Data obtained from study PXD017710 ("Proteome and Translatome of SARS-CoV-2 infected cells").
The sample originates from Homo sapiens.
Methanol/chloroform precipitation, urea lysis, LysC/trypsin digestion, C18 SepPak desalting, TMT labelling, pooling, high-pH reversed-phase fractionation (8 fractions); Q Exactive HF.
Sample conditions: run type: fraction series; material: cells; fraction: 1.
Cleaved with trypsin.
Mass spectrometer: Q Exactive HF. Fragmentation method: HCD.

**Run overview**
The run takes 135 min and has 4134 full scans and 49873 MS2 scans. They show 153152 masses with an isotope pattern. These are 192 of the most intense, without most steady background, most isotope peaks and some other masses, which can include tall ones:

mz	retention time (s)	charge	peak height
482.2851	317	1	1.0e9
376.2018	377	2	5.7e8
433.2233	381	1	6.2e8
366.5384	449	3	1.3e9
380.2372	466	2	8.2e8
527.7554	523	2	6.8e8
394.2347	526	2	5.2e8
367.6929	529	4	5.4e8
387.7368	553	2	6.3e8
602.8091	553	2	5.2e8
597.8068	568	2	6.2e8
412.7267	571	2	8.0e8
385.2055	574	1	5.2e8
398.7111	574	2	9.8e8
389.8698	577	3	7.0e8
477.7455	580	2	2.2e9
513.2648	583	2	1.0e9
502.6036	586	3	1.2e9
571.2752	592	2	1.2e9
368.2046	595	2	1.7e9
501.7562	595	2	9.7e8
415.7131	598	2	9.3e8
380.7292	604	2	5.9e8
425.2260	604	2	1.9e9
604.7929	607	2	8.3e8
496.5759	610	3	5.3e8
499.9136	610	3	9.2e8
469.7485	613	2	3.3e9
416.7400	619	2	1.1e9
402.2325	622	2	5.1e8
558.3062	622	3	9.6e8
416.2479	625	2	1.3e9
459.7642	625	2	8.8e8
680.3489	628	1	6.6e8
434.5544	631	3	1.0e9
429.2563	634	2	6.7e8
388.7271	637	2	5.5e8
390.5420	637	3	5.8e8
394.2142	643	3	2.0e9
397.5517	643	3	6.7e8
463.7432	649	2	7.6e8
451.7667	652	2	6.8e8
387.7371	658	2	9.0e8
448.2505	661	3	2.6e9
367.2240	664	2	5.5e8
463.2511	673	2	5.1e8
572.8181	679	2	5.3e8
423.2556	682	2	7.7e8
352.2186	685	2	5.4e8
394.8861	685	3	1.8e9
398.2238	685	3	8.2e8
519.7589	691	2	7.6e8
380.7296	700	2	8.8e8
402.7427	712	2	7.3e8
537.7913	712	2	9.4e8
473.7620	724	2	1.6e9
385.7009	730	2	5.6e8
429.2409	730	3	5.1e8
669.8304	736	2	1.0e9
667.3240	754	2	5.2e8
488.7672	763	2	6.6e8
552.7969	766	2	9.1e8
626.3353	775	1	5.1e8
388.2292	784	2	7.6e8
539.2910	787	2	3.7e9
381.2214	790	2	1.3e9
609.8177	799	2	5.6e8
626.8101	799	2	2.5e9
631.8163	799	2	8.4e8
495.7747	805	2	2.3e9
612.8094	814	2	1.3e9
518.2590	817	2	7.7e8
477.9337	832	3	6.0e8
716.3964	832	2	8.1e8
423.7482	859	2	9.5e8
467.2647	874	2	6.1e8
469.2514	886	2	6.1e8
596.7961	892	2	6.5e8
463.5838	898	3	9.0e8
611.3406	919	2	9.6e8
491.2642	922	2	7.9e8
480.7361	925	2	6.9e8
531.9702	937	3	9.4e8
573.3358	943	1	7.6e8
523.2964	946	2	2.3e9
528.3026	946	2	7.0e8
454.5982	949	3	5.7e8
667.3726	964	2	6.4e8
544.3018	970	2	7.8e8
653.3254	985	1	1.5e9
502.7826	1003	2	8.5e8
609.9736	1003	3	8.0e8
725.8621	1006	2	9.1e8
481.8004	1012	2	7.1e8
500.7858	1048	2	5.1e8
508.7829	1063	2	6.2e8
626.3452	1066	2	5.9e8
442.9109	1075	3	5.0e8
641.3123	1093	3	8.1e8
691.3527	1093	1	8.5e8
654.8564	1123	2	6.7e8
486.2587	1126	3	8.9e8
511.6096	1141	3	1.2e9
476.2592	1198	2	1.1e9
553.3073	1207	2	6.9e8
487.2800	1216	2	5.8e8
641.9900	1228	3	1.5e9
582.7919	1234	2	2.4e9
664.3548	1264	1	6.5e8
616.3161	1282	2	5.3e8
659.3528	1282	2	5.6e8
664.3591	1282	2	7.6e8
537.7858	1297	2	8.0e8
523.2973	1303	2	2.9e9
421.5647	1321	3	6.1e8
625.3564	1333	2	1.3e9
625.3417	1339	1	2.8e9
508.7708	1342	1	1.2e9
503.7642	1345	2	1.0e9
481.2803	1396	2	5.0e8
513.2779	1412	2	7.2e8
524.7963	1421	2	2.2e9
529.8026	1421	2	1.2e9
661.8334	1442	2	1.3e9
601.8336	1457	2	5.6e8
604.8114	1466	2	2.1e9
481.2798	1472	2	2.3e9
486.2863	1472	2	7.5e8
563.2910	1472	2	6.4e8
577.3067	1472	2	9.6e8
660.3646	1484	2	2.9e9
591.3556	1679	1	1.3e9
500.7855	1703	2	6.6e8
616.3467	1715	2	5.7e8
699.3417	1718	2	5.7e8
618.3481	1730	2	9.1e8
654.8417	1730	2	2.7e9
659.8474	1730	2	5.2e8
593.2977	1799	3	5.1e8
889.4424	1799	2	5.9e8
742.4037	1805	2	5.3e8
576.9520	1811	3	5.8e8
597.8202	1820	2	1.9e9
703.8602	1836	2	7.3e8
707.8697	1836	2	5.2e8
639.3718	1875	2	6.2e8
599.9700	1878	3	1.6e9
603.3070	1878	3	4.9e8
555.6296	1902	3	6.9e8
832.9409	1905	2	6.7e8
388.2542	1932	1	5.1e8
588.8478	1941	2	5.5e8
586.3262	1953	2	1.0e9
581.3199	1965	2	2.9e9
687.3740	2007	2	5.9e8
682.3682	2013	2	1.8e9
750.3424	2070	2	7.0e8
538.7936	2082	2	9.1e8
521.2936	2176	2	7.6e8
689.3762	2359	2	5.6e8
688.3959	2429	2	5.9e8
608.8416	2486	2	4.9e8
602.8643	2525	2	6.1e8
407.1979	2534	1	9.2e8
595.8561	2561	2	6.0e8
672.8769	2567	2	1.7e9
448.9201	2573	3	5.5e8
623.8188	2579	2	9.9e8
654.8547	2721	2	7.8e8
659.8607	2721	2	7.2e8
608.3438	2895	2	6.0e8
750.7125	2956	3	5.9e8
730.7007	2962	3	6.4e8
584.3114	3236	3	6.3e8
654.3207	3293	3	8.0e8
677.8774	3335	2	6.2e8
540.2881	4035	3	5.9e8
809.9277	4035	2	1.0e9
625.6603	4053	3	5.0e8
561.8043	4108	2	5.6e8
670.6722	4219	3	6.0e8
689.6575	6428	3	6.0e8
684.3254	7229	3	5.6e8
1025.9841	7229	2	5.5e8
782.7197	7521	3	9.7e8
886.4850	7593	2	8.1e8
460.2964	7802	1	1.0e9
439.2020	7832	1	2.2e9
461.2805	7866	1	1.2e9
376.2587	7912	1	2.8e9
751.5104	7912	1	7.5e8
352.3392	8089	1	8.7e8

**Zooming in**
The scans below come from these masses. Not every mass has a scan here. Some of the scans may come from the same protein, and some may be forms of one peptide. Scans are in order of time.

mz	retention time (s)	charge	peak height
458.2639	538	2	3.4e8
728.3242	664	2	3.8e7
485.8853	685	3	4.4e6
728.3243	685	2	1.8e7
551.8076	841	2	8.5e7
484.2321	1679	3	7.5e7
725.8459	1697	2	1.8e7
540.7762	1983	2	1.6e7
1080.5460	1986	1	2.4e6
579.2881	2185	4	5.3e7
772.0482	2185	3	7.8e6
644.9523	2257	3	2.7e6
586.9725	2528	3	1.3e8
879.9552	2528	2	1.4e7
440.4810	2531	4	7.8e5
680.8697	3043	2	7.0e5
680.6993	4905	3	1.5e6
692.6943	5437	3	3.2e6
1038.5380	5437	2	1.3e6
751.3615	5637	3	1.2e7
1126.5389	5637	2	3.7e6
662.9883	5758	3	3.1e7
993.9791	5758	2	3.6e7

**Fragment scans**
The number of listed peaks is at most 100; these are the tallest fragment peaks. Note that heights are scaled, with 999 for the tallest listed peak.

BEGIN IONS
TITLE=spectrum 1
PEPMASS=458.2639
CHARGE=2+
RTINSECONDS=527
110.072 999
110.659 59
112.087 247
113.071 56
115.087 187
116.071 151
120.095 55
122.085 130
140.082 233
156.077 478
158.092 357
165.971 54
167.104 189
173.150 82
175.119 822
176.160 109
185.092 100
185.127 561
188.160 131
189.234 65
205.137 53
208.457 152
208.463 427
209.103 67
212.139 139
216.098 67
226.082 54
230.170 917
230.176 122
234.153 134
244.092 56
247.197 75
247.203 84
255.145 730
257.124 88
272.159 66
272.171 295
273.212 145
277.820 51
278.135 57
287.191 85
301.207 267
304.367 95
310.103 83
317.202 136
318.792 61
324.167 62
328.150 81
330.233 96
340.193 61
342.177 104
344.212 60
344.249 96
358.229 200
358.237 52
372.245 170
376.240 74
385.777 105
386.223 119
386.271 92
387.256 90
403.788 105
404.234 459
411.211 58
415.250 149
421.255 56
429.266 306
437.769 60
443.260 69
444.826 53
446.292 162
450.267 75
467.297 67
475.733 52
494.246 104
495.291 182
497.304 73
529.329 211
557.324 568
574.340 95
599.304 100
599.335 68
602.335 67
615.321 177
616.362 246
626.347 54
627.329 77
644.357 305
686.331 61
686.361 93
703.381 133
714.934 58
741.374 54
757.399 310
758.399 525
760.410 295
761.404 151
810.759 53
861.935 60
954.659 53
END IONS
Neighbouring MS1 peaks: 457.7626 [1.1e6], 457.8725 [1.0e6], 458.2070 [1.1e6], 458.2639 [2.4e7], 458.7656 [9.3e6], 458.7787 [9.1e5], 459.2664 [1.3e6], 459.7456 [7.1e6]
Peptide: [+229.1629]-AAGQSPR
Match confidence: 98%
Competing matches: n/a
Peak identities: y1 at 175.119 | y2 at 272.171 | y6 at 615.321 | b1 at 301.207 | b2 at 372.245 | b3 at 429.266 | b4 at 557.324 | b5 at 644.357 | y1-NH3 at 158.092 | y2-NH3 at 255.145 | y3-NH3 at 342.177 | b5-H2O at 626.347 | b5-NH3 at 627.329 | a1 at 273.212 | a2 at 344.249 | a4 at 529.329 | a5 at 616.362 | AGQ internal at 257.124 | imm(R-NH3) at 112.087 | cleaved tag at 230.170

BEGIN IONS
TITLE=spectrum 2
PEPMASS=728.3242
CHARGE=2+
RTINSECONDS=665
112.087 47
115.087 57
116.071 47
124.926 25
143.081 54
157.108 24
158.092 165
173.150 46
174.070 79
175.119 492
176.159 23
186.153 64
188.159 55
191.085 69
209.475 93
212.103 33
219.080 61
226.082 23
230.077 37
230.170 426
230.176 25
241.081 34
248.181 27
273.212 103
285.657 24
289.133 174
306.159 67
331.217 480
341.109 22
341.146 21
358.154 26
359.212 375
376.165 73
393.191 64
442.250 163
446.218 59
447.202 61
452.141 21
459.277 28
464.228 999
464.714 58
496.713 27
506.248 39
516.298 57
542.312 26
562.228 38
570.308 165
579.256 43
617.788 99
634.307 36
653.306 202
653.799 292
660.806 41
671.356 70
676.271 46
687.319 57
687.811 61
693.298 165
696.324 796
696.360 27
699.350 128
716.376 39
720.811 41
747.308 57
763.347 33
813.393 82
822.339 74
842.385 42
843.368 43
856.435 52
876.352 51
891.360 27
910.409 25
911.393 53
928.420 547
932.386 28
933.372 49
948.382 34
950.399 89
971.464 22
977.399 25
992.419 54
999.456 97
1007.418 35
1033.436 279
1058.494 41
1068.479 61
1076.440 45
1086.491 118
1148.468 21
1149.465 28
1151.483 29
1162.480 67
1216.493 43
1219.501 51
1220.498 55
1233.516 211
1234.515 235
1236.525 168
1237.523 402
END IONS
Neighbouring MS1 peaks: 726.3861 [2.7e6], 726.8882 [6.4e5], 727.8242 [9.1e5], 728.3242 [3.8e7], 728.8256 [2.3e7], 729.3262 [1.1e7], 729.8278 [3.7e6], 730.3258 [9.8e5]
Peptide: [+229.1629]-EM[+15.9949]QENDASMR
Match confidence: 99%
Competing matches: n/a
Peak identities: y1 at 175.119 | y2 at 306.159 | y3 at 393.191 | y4 at 464.228 | y5 at 579.256 | y6 at 693.298 | y7 at 822.339 | y8 at 950.399 | b1 at 359.212 | b2 at 506.248 | b3 at 634.307 | b4 at 763.347 | b6 at 992.419 | y1-H2O at 157.108 | y1-NH3 at 158.092 | y2-NH3 at 289.133 | y3-NH3 at 376.165 | y4-H2O at 446.218 | y4-NH3 at 447.202 | y5-NH3 at 562.228 | y6-NH3 at 676.271 | y8-H2O at 932.386 | y8-NH3 at 933.372 | y9-CH4SO at 1033.436 | b2-CH4SO at 442.250 | b3-CH4SO at 570.308 | b4-CH4SO at 699.350 | b5-CH4SO at 813.393 | b6-CH4SO at 928.420 | b7-CH4SO at 999.456 | b8-CH4SO at 1086.491 | a1 at 331.217 | parent-CH4SO²⁺ at 696.324 | imm(R-NH3) at 112.087 | cleaved tag at 230.170

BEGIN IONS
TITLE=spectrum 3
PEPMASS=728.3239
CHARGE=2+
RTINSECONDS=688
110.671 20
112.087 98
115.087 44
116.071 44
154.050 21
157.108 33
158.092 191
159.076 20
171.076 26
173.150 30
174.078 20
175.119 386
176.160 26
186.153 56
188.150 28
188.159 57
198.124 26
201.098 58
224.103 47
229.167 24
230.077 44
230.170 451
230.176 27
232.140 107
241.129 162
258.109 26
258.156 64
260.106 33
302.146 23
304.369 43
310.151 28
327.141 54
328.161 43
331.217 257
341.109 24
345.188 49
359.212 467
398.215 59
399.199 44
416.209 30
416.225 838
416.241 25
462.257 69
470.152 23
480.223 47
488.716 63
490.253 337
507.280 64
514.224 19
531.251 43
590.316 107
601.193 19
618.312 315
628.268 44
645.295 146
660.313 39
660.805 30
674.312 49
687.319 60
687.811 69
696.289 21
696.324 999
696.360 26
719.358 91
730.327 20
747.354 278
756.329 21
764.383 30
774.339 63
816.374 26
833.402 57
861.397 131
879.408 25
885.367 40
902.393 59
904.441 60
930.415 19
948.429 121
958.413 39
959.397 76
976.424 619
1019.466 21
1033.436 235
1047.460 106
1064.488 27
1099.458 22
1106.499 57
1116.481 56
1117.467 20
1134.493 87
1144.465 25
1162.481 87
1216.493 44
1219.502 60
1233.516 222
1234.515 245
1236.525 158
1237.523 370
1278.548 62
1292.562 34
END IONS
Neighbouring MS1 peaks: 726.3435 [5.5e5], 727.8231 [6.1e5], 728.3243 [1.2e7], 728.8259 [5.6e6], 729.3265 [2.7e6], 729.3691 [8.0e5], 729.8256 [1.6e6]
Peptide: [+229.1629]-EMQENDASM[+15.9949]R
Match confidence: 99%
Competing matches: n/a
Peak identities: y1 at 175.119 | y4 at 480.223 | b1 at 359.212 | b2 at 490.253 | b3 at 618.312 | b4 at 747.354 | b5 at 861.397 | b6 at 976.424 | b7 at 1047.460 | b8 at 1134.493 | y1-H2O at 157.108 | y1-NH3 at 158.092 | y2-CH4SO at 258.156 | y3-CH4SO at 345.188 | y4-CH4SO at 416.225 | y5-CH4SO at 531.251 | y6-CH4SO at 645.295 | y7-CH4SO at 774.339 | y8-CH4SO at 902.393 | y9-CH4SO at 1033.436 | b4-NH3 at 730.327 | b6-H2O at 958.413 | b6-NH3 at 959.397 | b8-H2O at 1116.481 | b8-NH3 at 1117.467 | a1 at 331.217 | a2 at 462.257 | a3 at 590.316 | a4 at 719.358 | a5 at 833.402 | a6 at 948.429 | a7 at 1019.466 | a8 at 1106.499 | parent-CH4SO²⁺ at 696.324 | imm(R-NH3) at 112.087 | cleaved tag at 230.170

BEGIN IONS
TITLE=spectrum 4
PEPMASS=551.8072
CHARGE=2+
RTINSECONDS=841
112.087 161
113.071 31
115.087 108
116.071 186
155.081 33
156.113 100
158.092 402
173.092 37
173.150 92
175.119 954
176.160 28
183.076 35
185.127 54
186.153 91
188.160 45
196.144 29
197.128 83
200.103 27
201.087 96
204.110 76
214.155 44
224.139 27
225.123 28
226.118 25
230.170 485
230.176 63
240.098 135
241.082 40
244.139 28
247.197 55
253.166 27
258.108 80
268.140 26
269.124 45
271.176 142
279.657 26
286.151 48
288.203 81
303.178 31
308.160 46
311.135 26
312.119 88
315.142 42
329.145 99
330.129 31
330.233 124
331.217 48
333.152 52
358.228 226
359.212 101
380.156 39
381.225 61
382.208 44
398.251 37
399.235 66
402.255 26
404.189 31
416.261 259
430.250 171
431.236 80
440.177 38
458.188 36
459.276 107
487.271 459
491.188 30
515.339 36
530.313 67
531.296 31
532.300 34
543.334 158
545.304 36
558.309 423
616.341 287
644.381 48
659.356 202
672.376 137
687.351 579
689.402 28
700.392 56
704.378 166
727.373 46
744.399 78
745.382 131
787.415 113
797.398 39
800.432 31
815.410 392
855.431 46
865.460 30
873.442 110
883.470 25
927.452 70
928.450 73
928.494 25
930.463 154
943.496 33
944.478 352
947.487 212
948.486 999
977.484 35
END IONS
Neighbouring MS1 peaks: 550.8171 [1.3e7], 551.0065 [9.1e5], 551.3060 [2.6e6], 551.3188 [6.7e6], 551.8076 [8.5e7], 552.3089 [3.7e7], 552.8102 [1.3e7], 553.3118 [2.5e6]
Peptide: [+229.1629]-QEAEQLR
Match confidence: 85%
Competing matches: n/a
Peak identities: y1 at 175.119 | y2 at 288.203 | y3 at 416.261 | y4 at 545.304 | y5 at 616.341 | y6 at 745.382 | b1 at 358.228 | b2 at 487.271 | b3 at 558.309 | b4 at 687.351 | b5 at 815.410 | b6 at 928.494 | y1-NH3 at 158.092 | y2-NH3 at 271.176 | y3-H2O at 398.251 | y3-NH3 at 399.235 | y6-H2O at 727.373 | b5-H2O at 797.398 | a1 at 330.233 | a2 at 459.276 | a3 at 530.313 | a4 at 659.356 | a5 at 787.415 | EA-CO internal at 173.092 | EA-H2O internal at 183.076 | EA internal at 201.087 | EQ-H2O internal at 240.098 | EQ internal at 258.108 | AEQ-H2O internal at 311.135 | EAE-H2O internal at 312.119 | AEQ internal at 329.145 | EAE internal at 330.129 | EAEQ internal at 458.188 | imm(R-NH3) at 112.087 | cleaved tag at 230.170

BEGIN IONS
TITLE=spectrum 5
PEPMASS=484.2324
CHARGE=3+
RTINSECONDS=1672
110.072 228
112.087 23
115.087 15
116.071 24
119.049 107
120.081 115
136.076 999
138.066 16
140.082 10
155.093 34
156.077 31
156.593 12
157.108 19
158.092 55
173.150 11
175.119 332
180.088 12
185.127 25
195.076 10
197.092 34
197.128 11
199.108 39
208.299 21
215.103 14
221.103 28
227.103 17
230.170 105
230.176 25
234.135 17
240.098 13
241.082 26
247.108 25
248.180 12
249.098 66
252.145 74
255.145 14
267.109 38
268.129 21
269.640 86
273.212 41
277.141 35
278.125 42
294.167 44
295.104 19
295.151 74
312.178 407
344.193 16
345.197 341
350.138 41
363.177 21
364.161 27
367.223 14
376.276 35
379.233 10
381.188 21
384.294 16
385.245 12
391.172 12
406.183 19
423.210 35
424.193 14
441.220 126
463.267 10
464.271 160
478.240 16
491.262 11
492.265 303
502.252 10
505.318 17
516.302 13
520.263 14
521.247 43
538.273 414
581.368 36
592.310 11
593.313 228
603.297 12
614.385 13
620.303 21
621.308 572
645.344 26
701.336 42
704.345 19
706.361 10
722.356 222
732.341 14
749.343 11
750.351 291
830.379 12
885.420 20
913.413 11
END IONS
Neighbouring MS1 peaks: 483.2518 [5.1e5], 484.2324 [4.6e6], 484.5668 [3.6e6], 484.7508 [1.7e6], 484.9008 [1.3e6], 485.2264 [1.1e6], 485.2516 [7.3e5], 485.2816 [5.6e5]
Peptide: [+229.1629]-DFEEYPEHR
Match confidence: 99%
Competing matches: n/a
Peak identities: y1 at 175.119 | y2 at 312.178 | y2²⁺ at 156.593 | y3 at 441.220 | y4 at 538.273 | y4²⁺ at 269.640 | y5 at 701.336 | y6 at 830.379 | b1 at 345.197 | b2 at 492.265 | b3 at 621.308 | b4 at 750.351 | b5 at 913.413 | y1-H2O at 157.108 | y1-NH3 at 158.092 | y2-H2O at 294.167 | y2-NH3 at 295.151 | y3-H2O at 423.210 | y3-NH3 at 424.193 | y4-H2O at 520.263 | y4-NH3 at 521.247 | b3-H2O at 603.297 | b4-H2O at 732.341 | a2 at 464.271 | a3 at 593.313 | a4 at 722.356 | a5 at 885.420 | PE-CO internal at 199.108 | PE internal at 227.103 | EH-H2O internal at 249.098 | EH internal at 267.109 | PEH internal at 364.161 | imm(H) at 110.072 | imm(R-NH3) at 112.087 | imm(F) at 120.081 | imm(Y) at 136.076 | cleaved tag at 230.170

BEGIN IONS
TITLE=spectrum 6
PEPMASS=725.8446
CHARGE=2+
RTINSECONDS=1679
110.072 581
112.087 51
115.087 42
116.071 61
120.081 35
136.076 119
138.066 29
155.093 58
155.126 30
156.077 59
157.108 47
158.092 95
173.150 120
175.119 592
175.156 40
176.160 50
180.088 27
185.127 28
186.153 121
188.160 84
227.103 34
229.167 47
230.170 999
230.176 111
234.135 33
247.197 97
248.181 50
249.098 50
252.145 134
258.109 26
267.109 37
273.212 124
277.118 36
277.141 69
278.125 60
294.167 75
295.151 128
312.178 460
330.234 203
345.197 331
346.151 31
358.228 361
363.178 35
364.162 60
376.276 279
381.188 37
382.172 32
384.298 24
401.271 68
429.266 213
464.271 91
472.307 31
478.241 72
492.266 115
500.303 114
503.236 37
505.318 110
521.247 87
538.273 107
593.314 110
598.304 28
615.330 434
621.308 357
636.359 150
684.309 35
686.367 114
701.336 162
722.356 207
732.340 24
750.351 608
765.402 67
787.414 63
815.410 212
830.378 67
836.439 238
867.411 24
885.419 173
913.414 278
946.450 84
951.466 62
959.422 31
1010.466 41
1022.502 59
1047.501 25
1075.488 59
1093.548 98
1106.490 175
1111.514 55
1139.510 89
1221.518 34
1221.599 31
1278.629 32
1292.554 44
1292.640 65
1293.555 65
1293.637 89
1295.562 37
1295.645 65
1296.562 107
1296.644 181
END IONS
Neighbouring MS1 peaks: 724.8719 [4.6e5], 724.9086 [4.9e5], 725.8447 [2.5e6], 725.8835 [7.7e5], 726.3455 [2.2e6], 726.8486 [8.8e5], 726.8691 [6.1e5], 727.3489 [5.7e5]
The same neutral mass as scan 5, at another charge and at about the same time. The peaks in common include that scan's b3, b4, b5, y1, y2, y4, y5 and y6.
Peptide: [+229.1629]-DFEEYPEHR
Match confidence: 99%
Competing matches: n/a
Peak identities: y1 at 175.119 | y2 at 312.178 | y4 at 538.273 | y5 at 701.336 | y6 at 830.378 | y7 at 959.422 | y8 at 1106.490 | b1 at 345.197 | b2 at 492.266 | b3 at 621.308 | b4 at 750.351 | b5 at 913.414 | b6 at 1010.466 | b7 at 1139.510 | y1-H2O at 157.108 | y1-NH3 at 158.092 | y2-H2O at 294.167 | y2-NH3 at 295.151 | y4-NH3 at 521.247 | y5-NH3 at 684.309 | b4-H2O at 732.340 | a2 at 464.271 | a3 at 593.314 | a4 at 722.356 | a5 at 885.419 | a7 at 1111.514 | PEH-H2O internal at 346.151 | PEH internal at 364.162 | imm(H) at 110.072 | imm(R-NH3) at 112.087 | imm(F) at 120.081 | imm(Y) at 136.076 | cleaved tag at 230.170
Apparently also in the isolation window: [+229.1629]-QAADAEMEK[+229.1629], charge 2, m/z 725.88; its peaks: y1 at 376.276 | b2 at 429.266 | b3 at 500.303 | y2 at 505.318 | b4 at 615.330 | y3 at 636.359 | b5 at 686.367 | y4 at 765.402 | b6 at 815.410 | y5 at 836.439 | b7 at 946.450 | y6 at 951.466 | y7 at 1022.502 | b8 at 1075.488

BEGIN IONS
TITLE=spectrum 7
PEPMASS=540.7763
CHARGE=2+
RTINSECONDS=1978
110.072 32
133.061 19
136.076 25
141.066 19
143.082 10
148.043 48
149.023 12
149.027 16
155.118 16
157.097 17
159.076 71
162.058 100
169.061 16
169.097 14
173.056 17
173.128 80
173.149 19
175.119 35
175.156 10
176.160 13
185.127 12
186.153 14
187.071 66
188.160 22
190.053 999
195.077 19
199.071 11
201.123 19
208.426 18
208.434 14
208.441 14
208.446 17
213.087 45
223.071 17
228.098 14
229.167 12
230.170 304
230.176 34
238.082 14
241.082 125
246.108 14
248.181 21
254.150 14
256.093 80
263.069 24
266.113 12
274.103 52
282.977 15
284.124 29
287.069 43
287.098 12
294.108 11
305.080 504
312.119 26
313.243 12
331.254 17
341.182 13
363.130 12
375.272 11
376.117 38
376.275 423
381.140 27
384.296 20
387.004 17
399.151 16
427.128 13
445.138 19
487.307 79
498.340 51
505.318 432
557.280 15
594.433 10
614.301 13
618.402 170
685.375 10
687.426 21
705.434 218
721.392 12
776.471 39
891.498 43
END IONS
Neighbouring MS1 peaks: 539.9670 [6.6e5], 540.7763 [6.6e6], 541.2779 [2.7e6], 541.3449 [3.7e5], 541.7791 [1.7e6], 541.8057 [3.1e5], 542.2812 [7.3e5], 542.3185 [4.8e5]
Peptide: [+42.0106]-M[+15.9949]DASLEK[+229.1629]
Match confidence: 99%
Competing matches: n/a
Peak identities: y1 at 376.275 | y2 at 505.318 | y3 at 618.402 | y4 at 705.434 | y5 at 776.471 | y6 at 891.498 | b1 at 190.053 | b2 at 305.080 | b3 at 376.117 | y2-H2O at 487.307 | y4-H2O at 687.426 | b2-CH4SO at 241.082 | b2-H2O at 287.069 | b3-CH4SO at 312.119 | b4-CH4SO at 399.151 | b4-H2O at 445.138 | a1 at 162.058 | AS-H2O internal at 141.066 | AS internal at 159.076 | SL-CO internal at 173.128 | DA internal at 187.071 | SL internal at 201.123 | DAS-H2O internal at 256.093 | DAS internal at 274.103 | cleaved tag at 230.170

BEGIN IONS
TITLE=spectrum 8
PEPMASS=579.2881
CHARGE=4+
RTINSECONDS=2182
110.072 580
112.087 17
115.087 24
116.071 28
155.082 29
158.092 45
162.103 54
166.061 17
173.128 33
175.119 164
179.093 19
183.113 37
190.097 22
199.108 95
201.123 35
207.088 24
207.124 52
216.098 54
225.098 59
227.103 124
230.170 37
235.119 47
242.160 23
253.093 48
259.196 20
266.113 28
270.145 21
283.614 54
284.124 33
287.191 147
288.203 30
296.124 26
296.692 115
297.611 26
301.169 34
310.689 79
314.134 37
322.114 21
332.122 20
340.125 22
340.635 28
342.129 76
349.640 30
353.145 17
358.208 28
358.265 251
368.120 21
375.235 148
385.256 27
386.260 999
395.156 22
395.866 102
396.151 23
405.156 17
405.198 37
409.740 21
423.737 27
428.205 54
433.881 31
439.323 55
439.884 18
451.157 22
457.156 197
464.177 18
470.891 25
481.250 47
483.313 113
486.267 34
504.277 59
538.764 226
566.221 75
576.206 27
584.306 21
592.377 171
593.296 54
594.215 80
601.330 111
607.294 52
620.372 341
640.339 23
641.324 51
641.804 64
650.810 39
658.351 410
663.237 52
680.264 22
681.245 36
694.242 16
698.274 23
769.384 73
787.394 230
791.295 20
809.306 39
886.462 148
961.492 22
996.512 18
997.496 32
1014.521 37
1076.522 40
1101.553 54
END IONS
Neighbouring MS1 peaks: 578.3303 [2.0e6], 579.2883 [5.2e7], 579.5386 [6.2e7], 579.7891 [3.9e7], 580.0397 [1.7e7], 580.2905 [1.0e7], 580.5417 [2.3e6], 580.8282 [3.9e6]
Peptide: [+229.1629]-GVPHPEDDHSQVEGPESLR
Match confidence: 99%
Competing matches: n/a
Peak identities: y1 at 175.119 | y2 at 288.203 | y3 at 375.235 | y4 at 504.277 | y5 at 601.330 | y5²⁺ at 301.169 | y6 at 658.351 | y7 at 787.394 | y8 at 886.462 | y9 at 1014.521 | y10 at 1101.553 | b1 at 287.191 | b2 at 386.260 | b3 at 483.313 | b4 at 620.372 | b4²⁺ at 310.689 | b6²⁺ at 423.737 | b7 at 961.492 | b7²⁺ at 481.250 | b8 at 1076.522 | b8²⁺ at 538.764 | b9²⁺ at 607.294 | b9³⁺ at 405.198 | b10²⁺ at 650.810 | y1-NH3 at 158.092 | y3-NH3 at 358.208 | y4-H2O at 486.267 | y5-NH3 at 584.306 | y6-H2O at 640.339 | y6-NH3 at 641.324 | y7-H2O at 769.384 | y9-H2O at 996.512 | y9-NH3 at 997.496 | b10-H2O²⁺ at 641.804 | a1 at 259.196 | a2 at 358.265 | a4 at 592.377 | GP internal at 155.082 | SL-CO internal at 173.128 | SL-H2O internal at 183.113 | PE-CO internal at 199.108 | SL internal at 201.123 | HS-H2O internal at 207.088 | PH-CO internal at 207.124 | SQ internal at 216.098 | HS internal at 225.098 | PE internal at 227.103 | PH internal at 235.119 | DH internal at 253.093 | EGP-H2O internal at 266.113 | EGP internal at 284.124 | PES-H2O internal at 296.124 | PES internal at 314.134 | DHS-H2O internal at 322.114 | DHS internal at 340.125 | PED internal at 342.129 | DDH internal at 368.120 | PEDD internal at 457.156 | PEDDH internal at 594.215 | PEDDHS internal at 681.245 | imm(H) at 110.072 | imm(R-NH3) at 112.087 | cleaved tag at 230.170

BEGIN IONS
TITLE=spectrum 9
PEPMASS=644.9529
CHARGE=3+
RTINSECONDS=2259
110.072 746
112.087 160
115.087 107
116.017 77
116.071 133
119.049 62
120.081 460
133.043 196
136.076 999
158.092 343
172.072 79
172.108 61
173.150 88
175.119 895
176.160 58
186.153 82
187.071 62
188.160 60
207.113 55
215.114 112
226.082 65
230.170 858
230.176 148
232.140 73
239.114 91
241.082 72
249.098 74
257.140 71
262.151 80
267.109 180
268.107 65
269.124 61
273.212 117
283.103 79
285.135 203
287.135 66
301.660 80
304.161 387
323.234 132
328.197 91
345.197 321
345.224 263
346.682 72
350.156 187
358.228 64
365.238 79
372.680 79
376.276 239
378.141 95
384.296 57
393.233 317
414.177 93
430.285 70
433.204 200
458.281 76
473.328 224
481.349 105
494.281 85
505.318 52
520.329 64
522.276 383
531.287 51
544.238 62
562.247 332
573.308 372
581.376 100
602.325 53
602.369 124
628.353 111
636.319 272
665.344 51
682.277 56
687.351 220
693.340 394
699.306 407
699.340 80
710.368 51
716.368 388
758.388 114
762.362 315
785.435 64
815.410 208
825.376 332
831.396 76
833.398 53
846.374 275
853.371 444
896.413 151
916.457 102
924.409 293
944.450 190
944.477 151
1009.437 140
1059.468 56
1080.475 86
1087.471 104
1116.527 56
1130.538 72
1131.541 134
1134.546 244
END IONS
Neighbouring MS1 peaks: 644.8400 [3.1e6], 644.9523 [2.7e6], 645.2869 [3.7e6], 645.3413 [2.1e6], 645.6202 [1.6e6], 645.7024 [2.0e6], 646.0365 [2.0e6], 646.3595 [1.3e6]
Peptide: [+229.1629]-YENGC[+57.0215]AYFHEEER
Match confidence: 99%
Competing matches: n/a
Peak identities: y1 at 175.119 | y2 at 304.161 | y3 at 433.204 | y4 at 562.247 | y5 at 699.306 | y5²⁺ at 350.156 | y6 at 846.374 | y7 at 1009.437 | y8 at 1080.475 | b1 at 393.233 | b2 at 522.276 | b3 at 636.319 | b4 at 693.340 | b5 at 853.371 | b6 at 924.409 | b7 at 1087.471 | y1-NH3 at 158.092 | y2-NH3 at 287.135 | y4-H2O at 544.238 | y5-NH3 at 682.277 | a1 at 365.238 | a2 at 494.281 | a4 at 665.344 | a5 at 825.376 | a6 at 896.413 | NG internal at 172.072 | HE-CO internal at 239.114 | HE-H2O internal at 249.098 | FH-CO internal at 257.140 | HE internal at 267.109 | FH internal at 285.135 | FHE internal at 414.177 | imm(H) at 110.072 | imm(R-NH3) at 112.087 | imm(F) at 120.081 | imm(C(cam)) at 133.043 | imm(Y) at 136.076 | cleaved tag at 230.170

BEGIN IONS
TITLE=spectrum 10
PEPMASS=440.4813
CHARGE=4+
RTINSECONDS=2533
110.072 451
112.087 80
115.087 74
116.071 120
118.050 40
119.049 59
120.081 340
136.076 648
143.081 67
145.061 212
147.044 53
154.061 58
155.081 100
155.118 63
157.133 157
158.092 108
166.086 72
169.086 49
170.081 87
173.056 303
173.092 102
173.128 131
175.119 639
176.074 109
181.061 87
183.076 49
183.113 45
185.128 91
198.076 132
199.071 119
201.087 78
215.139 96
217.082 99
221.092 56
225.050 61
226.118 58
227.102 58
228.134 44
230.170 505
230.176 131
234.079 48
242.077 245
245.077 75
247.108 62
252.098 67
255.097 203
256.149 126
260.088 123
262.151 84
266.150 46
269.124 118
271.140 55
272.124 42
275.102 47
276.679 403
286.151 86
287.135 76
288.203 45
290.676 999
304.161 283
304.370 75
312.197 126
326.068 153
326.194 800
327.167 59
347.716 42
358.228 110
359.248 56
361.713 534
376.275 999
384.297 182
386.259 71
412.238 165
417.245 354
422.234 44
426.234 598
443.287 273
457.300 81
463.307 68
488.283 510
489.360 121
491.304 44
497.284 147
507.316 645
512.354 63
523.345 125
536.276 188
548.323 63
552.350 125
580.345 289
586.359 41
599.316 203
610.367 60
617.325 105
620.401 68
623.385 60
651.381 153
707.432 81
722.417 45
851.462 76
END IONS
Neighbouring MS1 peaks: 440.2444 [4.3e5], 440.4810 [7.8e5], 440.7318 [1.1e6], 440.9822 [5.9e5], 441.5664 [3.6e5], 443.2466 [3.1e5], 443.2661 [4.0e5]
Peptide: [+229.1629]-VGGHAAEYGAEALER
Match confidence: 99%
Competing matches: n/a
Peak identities: y1 at 175.119 | y2 at 304.161 | y3 at 417.245 | y4 at 488.283 | y5 at 617.325 | b2 at 386.259 | b3 at 443.287 | b4 at 580.345 | b4²⁺ at 290.676 | b5 at 651.381 | b5²⁺ at 326.194 | b6 at 722.417 | b6²⁺ at 361.713 | b7 at 851.462 | b7²⁺ at 426.234 | b9²⁺ at 536.276 | y1-NH3 at 158.092 | y2-H2O at 286.151 | y2-NH3 at 287.135 | y5-H2O at 599.316 | a4 at 552.350 | a5 at 623.385 | AA-CO internal at 115.087 | AA internal at 143.081 | AL-CO internal at 157.133 | AE-CO internal at 173.092 | AE-H2O internal at 183.076 | AL internal at 185.128 | AE internal at 201.087 | YG internal at 221.092 | AAE internal at 272.124 | imm(H) at 110.072 | imm(R-NH3) at 112.087 | imm(Y) at 136.076 | cleaved tag at 230.170

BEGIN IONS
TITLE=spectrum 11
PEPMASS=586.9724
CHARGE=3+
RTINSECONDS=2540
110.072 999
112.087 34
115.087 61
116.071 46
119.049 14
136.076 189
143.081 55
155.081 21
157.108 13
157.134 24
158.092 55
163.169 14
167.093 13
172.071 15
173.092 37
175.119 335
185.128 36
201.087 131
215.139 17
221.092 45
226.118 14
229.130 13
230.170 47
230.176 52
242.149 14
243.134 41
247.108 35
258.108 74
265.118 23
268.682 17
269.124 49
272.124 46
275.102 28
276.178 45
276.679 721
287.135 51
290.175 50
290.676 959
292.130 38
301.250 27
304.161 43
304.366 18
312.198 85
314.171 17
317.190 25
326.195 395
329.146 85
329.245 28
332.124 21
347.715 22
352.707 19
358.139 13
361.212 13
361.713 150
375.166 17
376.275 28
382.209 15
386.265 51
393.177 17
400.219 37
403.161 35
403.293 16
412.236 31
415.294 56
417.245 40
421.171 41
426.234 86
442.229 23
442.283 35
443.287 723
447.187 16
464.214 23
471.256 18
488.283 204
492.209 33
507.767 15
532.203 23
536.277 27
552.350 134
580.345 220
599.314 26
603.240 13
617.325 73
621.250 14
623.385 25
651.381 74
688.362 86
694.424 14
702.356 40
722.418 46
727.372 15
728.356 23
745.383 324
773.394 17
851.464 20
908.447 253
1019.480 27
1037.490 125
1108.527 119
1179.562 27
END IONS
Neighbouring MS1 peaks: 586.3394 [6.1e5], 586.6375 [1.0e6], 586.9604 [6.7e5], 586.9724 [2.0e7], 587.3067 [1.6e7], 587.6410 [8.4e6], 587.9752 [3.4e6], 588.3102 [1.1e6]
Same neutral mass as scan 10, at another charge and at about the same time. The peaks in common include scan 10's b7, b7²⁺, b9²⁺, y1, y2, y3, y4 and y5.
Peptide: [+229.1629]-VGGHAAEYGAEALER
Match confidence: 99%
Competing matches: n/a
Peak identities: y1 at 175.119 | y2 at 304.161 | y3 at 417.245 | y4 at 488.283 | y5 at 617.325 | y6 at 688.362 | y7 at 745.383 | y8 at 908.447 | y9 at 1037.490 | y10 at 1108.527 | y11 at 1179.562 | b1 at 329.245 | b2 at 386.265 | b3 at 443.287 | b4 at 580.345 | b4²⁺ at 290.676 | b5 at 651.381 | b5²⁺ at 326.195 | b6 at 722.418 | b6²⁺ at 361.713 | b7 at 851.464 | b7²⁺ at 426.234 | b8²⁺ at 507.767 | b9²⁺ at 536.277 | y1-H2O at 157.108 | y1-NH3 at 158.092 | y2-NH3 at 287.135 | y3-NH3 at 400.219 | y4-NH3 at 471.256 | y5-H2O at 599.314 | y7-H2O at 727.372 | y7-NH3 at 728.356 | y9-H2O at 1019.480 | b5-H2O²⁺ at 317.190 | b6-H2O²⁺ at 352.707 | a3 at 415.294 | a4 at 552.350 | a5 at 623.385 | a6 at 694.424 | AA-CO internal at 115.087 | AA internal at 143.081 | AL-CO internal at 157.134 | AE-CO internal at 173.092 | AL internal at 185.128 | AE internal at 201.087 | LE-CO internal at 215.139 | YG internal at 221.092 | LE internal at 243.134 | GAE internal at 258.108 | AAE internal at 272.124 | YGA internal at 292.130 | EAL internal at 314.171 | GAEA internal at 329.146 | AEYG internal at 421.171 | imm(H) at 110.072 | imm(R-NH3) at 112.087 | imm(Y) at 136.076 | cleaved tag at 230.170

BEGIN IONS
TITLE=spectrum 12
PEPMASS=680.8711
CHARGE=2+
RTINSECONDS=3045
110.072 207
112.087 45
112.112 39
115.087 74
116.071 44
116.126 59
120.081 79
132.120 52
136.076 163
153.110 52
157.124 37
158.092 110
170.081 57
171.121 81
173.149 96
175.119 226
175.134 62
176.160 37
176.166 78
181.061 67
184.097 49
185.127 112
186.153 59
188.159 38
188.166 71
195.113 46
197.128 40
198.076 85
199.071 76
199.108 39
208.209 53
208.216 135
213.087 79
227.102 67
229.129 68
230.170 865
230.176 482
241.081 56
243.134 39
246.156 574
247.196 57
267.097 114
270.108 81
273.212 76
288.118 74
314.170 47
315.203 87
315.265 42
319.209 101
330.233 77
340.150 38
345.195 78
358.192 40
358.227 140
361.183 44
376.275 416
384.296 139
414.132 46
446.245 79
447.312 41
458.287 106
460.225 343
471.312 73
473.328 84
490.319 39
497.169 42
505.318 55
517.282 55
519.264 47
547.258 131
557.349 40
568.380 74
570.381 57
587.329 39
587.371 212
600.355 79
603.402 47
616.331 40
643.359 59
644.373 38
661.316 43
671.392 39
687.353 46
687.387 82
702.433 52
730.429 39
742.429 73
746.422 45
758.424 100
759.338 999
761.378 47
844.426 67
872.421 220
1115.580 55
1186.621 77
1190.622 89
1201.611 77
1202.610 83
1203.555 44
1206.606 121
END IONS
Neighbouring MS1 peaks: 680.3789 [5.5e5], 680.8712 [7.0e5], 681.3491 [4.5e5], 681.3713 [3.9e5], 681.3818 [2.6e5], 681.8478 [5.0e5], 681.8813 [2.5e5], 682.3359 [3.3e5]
Peptide: [+229.1629]-QLESAIEDAR
Match confidence: 99%
Competing matches: n/a
Peak identities: y1 at 175.119 | y2 at 246.156 | y3 at 361.183 | y7 at 761.378 | b1 at 358.227 | b2 at 471.312 | b3 at 600.355 | b4 at 687.387 | b5 at 758.424 | b8 at 1115.580 | b9 at 1186.621 | y1-NH3 at 158.092 | y2-NH3 at 229.129 | a1 at 330.233 | a5 at 730.429 | imm(R-NH3) at 112.087 | cleaved tag at 230.170

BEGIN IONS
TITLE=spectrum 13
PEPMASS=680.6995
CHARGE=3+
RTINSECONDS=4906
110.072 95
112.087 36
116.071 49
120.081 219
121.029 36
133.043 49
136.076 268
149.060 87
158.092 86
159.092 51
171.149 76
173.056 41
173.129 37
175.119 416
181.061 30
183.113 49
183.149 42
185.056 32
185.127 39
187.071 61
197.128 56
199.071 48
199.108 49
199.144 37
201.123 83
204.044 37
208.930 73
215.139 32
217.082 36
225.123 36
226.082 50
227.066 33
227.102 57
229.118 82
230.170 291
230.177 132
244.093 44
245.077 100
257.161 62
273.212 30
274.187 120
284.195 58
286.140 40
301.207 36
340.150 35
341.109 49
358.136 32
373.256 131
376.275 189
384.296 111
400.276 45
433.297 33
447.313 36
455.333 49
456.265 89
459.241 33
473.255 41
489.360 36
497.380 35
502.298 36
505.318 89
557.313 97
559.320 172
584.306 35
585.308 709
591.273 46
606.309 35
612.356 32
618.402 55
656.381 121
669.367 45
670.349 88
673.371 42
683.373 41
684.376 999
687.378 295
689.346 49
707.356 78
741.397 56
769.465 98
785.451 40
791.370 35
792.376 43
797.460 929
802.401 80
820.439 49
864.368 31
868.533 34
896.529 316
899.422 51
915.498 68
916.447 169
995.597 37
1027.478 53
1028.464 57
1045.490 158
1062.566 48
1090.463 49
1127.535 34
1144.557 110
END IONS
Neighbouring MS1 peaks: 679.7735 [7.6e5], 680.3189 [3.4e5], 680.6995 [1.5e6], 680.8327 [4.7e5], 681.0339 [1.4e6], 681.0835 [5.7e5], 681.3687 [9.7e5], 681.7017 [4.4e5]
Peptide: [+229.1629]-PEEVLVVENDQGEVVR
Match confidence: 99%
Competing matches: n/a
Peak identities: y1 at 175.119 | y2 at 274.187 | y3 at 373.256 | y4 at 502.298 | y5 at 559.320 | y6 at 687.378 | y7 at 802.401 | y8 at 916.447 | y9 at 1045.490 | y10 at 1144.557 | b2 at 456.265 | b3 at 585.308 | b4 at 684.376 | b5 at 797.460 | b6 at 896.529 | b7 at 995.597 | y1-NH3 at 158.092 | y2-NH3 at 257.161 | y6-H2O at 669.367 | y6-NH3 at 670.349 | y8-NH3 at 899.422 | y9-H2O at 1027.478 | y9-NH3 at 1028.464 | y10-NH3 at 1127.535 | a3 at 557.313 | a4 at 656.381 | a5 at 769.465 | a6 at 868.533 | VV-CO internal at 171.149 | GE internal at 187.071 | VV internal at 199.144 | EV-CO internal at 201.123 | EN-H2O internal at 226.082 | EV internal at 229.118 | EN internal at 244.093 | GEV internal at 286.140 | NDQ internal at 358.136 | imm(R-NH3) at 112.087 | cleaved tag at 230.170

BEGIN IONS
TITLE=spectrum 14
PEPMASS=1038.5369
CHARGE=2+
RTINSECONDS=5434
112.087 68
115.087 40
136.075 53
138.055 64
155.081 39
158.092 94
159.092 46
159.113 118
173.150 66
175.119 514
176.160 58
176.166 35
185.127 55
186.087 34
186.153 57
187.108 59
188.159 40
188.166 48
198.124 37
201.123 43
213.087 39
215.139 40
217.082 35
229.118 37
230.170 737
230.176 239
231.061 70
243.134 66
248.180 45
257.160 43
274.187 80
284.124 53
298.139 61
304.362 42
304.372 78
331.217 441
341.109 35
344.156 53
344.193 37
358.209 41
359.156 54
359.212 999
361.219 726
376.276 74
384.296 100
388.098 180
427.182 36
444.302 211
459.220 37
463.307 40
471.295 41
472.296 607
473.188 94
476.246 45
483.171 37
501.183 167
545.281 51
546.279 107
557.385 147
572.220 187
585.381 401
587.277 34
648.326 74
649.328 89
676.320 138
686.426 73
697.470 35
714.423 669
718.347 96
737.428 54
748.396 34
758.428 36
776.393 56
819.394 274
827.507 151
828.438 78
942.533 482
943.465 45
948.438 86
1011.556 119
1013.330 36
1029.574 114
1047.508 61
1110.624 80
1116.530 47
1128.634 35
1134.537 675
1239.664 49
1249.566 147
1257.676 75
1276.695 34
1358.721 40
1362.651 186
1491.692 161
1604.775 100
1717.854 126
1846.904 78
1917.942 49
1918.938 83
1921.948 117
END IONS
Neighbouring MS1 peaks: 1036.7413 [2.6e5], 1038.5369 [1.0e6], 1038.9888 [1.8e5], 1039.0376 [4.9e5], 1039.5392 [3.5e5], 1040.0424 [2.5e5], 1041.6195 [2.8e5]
Peptide: [+229.1629]-ELLELDSVETGGQDSVR
Match confidence: 99%
Competing matches: n/a
Peak identities: y1 at 175.119 | y2 at 274.187 | y3 at 361.219 | y4 at 476.246 | y7 at 718.347 | y8 at 819.394 | y9 at 948.438 | y10 at 1047.508 | y11 at 1134.537 | y12 at 1249.566 | y13 at 1362.651 | y14 at 1491.692 | y15 at 1604.775 | y16 at 1717.854 | b1 at 359.212 | b2 at 472.296 | b3 at 585.381 | b4 at 714.423 | b5 at 827.507 | b6 at 942.533 | b7 at 1029.574 | b8 at 1128.634 | b9 at 1257.676 | b10 at 1358.721 | y1-NH3 at 158.092 | y2-NH3 at 257.160 | y3-NH3 at 344.193 | y4-NH3 at 459.220 | y5-NH3 at 587.277 | y11-H2O at 1116.530 | b7-H2O at 1011.556 | b8-H2O at 1110.624 | b9-H2O at 1239.664 | a1 at 331.217 | a2 at 444.302 | a3 at 557.385 | a4 at 686.426 | SV-CO internal at 159.113 | GQ internal at 186.087 | SV internal at 187.108 | LD-CO internal at 201.123 | LE-CO internal at 215.139 | LD internal at 229.118 | LE internal at 243.134 | TGGQ internal at 344.156 | imm(R-NH3) at 112.087 | cleaved tag at 230.170

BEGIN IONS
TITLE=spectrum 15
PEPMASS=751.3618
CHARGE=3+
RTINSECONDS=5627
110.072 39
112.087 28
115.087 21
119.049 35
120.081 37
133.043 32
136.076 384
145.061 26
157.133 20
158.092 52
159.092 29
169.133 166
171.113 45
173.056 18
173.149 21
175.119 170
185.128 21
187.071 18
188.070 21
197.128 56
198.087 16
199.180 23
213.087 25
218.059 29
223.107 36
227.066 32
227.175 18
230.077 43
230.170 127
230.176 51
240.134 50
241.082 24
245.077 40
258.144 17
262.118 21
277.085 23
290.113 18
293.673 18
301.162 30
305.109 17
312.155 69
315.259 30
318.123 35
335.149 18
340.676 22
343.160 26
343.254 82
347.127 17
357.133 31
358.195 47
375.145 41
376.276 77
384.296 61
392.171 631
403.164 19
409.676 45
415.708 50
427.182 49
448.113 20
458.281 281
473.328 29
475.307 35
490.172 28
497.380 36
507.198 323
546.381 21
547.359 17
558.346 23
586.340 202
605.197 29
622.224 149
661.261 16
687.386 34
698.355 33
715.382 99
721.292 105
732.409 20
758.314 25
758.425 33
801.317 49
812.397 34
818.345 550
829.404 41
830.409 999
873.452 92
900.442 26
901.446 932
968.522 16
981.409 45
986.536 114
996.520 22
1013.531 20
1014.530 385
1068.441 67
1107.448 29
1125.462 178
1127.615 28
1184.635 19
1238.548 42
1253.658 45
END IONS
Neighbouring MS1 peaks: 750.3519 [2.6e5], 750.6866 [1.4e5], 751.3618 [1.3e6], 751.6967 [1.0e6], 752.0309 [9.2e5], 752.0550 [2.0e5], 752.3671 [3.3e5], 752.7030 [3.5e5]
Peptide: [+229.1629]-LDQEDALLGSYPVDDGC[+57.0215]R
Match confidence: 99%
Competing matches: n/a
Peak identities: y1 at 175.119 | y2 at 335.149 | y3 at 392.171 | y4 at 507.198 | y5 at 622.224 | y6 at 721.292 | y7 at 818.345 | y7²⁺ at 409.676 | y8 at 981.409 | y9 at 1068.441 | y10 at 1125.462 | y11 at 1238.548 | b1 at 343.254 | b2 at 458.281 | b3 at 586.340 | b4 at 715.382 | b5 at 830.409 | b6 at 901.446 | b7 at 1014.530 | b8 at 1127.615 | b9 at 1184.635 | y1-NH3 at 158.092 | y2-NH3 at 318.123 | y3-NH3 at 375.145 | y4-NH3 at 490.172 | y5-NH3 at 605.197 | y7-NH3 at 801.317 | y10-H2O at 1107.448 | b4-NH3 at 698.355 | b5-H2O at 812.397 | b7-H2O at 996.520 | b10-H2O at 1253.658 | a1 at 315.259 | a3 at 558.346 | a4 at 687.386 | a6 at 873.452 | a7 at 986.536 | GS internal at 145.061 | AL-CO internal at 157.133 | PV-CO internal at 169.133 | LG internal at 171.113 | DG internal at 173.056 | AL internal at 185.128 | DA internal at 187.071 | PV internal at 197.128 | LL-CO internal at 199.180 | GC[+57.0215] internal at 218.059 | ED-H2O internal at 227.066 | LL internal at 227.175 | LGS-H2O internal at 240.134 | ED internal at 245.077 | LGS internal at 258.144 | PVD internal at 312.155 | PVDD internal at 427.182 | DDGC[+57.0215] internal at 448.113 | imm(R-NH3) at 112.087 | imm(C(cam)) at 133.043 | imm(Y) at 136.076 | cleaved tag at 230.170

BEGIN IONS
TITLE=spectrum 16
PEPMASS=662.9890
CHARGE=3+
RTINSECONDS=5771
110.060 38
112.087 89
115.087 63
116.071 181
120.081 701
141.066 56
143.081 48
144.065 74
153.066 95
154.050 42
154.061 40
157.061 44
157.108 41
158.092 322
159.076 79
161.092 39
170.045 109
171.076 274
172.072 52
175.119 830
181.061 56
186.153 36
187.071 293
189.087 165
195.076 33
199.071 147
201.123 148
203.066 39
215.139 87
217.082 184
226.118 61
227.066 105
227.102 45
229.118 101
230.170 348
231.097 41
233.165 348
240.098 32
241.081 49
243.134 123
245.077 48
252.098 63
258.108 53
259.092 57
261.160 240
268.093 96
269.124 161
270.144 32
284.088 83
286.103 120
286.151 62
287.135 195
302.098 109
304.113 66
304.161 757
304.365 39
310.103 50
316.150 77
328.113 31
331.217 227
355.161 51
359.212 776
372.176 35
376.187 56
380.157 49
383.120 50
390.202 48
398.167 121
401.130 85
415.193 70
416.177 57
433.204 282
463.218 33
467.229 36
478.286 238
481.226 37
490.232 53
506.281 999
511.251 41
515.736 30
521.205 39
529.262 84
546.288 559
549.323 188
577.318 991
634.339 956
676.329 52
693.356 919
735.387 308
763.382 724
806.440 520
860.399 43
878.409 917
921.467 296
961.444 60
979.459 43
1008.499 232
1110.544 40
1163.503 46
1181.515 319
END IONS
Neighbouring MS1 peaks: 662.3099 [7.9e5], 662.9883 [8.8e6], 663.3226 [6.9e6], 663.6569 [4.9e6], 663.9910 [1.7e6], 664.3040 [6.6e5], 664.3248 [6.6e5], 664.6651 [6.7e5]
Peptide: [+229.1629]-EFAGEDTSDLFLEER
Match confidence: 99%
Competing matches: n/a
Peak identities: y1 at 175.119 | y2 at 304.161 | y3 at 433.204 | y4 at 546.288 | y5 at 693.356 | y6 at 806.440 | y7 at 921.467 | y8 at 1008.499 | b1 at 359.212 | b2 at 506.281 | b3 at 577.318 | b4 at 634.339 | b5 at 763.382 | b6 at 878.409 | b7 at 979.459 | b9 at 1181.515 | y1-H2O at 157.108 | y1-NH3 at 158.092 | y2-H2O at 286.151 | y2-NH3 at 287.135 | y3-H2O at 415.193 | y3-NH3 at 416.177 | y4-NH3 at 529.262 | y5-NH3 at 676.329 | b6-H2O at 860.399 | b7-H2O at 961.444 | b9-H2O at 1163.503 | a1 at 331.217 | a2 at 478.286 | a3 at 549.323 | a5 at 735.387 | GE-CO internal at 159.076 | TS-CO internal at 161.092 | TS-H2O internal at 171.076 | GE internal at 187.071 | TS internal at 189.087 | DT-H2O internal at 199.071 | DL-CO internal at 201.123 | SD internal at 203.066 | LE-CO internal at 215.139 | DT internal at 217.082 | ED-H2O internal at 227.066 | DL internal at 229.118 | EE-CO internal at 231.097 | LF-CO internal at 233.165 | AGE-H2O internal at 240.098 | EE-H2O internal at 241.081 | LE internal at 243.134 | ED internal at 245.077 | AGE internal at 258.108 | EE internal at 259.092 | LF internal at 261.160 | GED-H2O internal at 284.088 | DTS-H2O internal at 286.103 | GED internal at 302.098 | DTS internal at 304.113 | SDL internal at 316.150 | LEE internal at 372.176 | DLF internal at 376.187 | FLE internal at 390.202 | SDLF internal at 463.218 | imm(R-NH3) at 112.087 | imm(F) at 120.081 | cleaved tag at 230.170

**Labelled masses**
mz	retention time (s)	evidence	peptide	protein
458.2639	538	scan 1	[+229.1629]-AAGQSPR	TBCB
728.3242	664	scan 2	[+229.1629]-EM[+15.9949]QENDASMR	UQCRC1
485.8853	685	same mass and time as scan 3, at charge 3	[+229.1629]-EMQENDASM[+15.9949]R	UQCRC1
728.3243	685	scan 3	[+229.1629]-EMQENDASM[+15.9949]R	UQCRC1
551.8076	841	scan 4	[+229.1629]-QEAEQLR	GNB2 (or a close relative)
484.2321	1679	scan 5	[+229.1629]-DFEEYPEHR	XPO1
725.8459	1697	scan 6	[+229.1629]-DFEEYPEHR	XPO1
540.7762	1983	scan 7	[+42.0106]-M[+15.9949]DASLEK[+229.1629]	PDXDC1 (or a close relative)
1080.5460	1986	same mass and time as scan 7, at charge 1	[+42.0106]-M[+15.9949]DASLEK[+229.1629]	PDXDC1 (or a close relative)
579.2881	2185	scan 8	[+229.1629]-GVPHPEDDHSQVEGPESLR	PDXDC1
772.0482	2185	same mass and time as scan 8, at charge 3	[+229.1629]-GVPHPEDDHSQVEGPESLR	PDXDC1
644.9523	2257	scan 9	[+229.1629]-YENGC[+57.0215]AYFHEEER	PDXDC1 (or a close relative)
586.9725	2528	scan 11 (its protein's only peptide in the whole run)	[+229.1629]-VGGHAAEYGAEALER	HBA of Bos taurus (or a close relative), a contaminant (rests on one peptide)
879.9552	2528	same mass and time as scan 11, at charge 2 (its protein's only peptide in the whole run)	[+229.1629]-VGGHAAEYGAEALER	HBA of Bos taurus (or a close relative), a contaminant (rests on one peptide)
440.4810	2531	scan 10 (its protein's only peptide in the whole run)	[+229.1629]-VGGHAAEYGAEALER	HBA of Bos taurus (or a close relative), a contaminant (rests on one peptide)
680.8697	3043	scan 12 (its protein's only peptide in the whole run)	[+229.1629]-QLESAIEDAR	ODF2 (rests on one peptide)
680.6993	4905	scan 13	[+229.1629]-PEEVLVVENDQGEVVR	XPO1
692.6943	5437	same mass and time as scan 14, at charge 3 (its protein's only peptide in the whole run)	[+229.1629]-ELLELDSVETGGQDSVR	BAG4 (rests on one peptide)
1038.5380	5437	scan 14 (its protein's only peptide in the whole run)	[+229.1629]-ELLELDSVETGGQDSVR	BAG4 (rests on one peptide)
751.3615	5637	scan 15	[+229.1629]-LDQEDALLGSYPVDDGC[+57.0215]R	TBCB
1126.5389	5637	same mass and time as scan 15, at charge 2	[+229.1629]-LDQEDALLGSYPVDDGC[+57.0215]R	TBCB
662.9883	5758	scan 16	[+229.1629]-EFAGEDTSDLFLEER	XPO1
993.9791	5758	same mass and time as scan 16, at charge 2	[+229.1629]-EFAGEDTSDLFLEER	XPO1

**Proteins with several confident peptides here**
- Scans 1 and 15: 2 peptides of Tubulin-folding cofactor B (TBCB, Q99426). These scans cover residues 67-84 and 169-175 of its 244 residues.
- Scans 5, 6, 13 and 16: 3 peptides of Exportin-1 (XPO1, O14980). These scans cover residues 427-442, 837-845 and 1024-1038 of its 1071 residues.
- Scans 7, 8 and 9: 3 peptides of Pyridoxal-dependent decarboxylase domain-containing protein 1 (PDXDC1, Q6P996). These scans cover residues 1-7, 131-143 and 770-788 of its 788 residues. 2 of the peptides could also come from a close relative.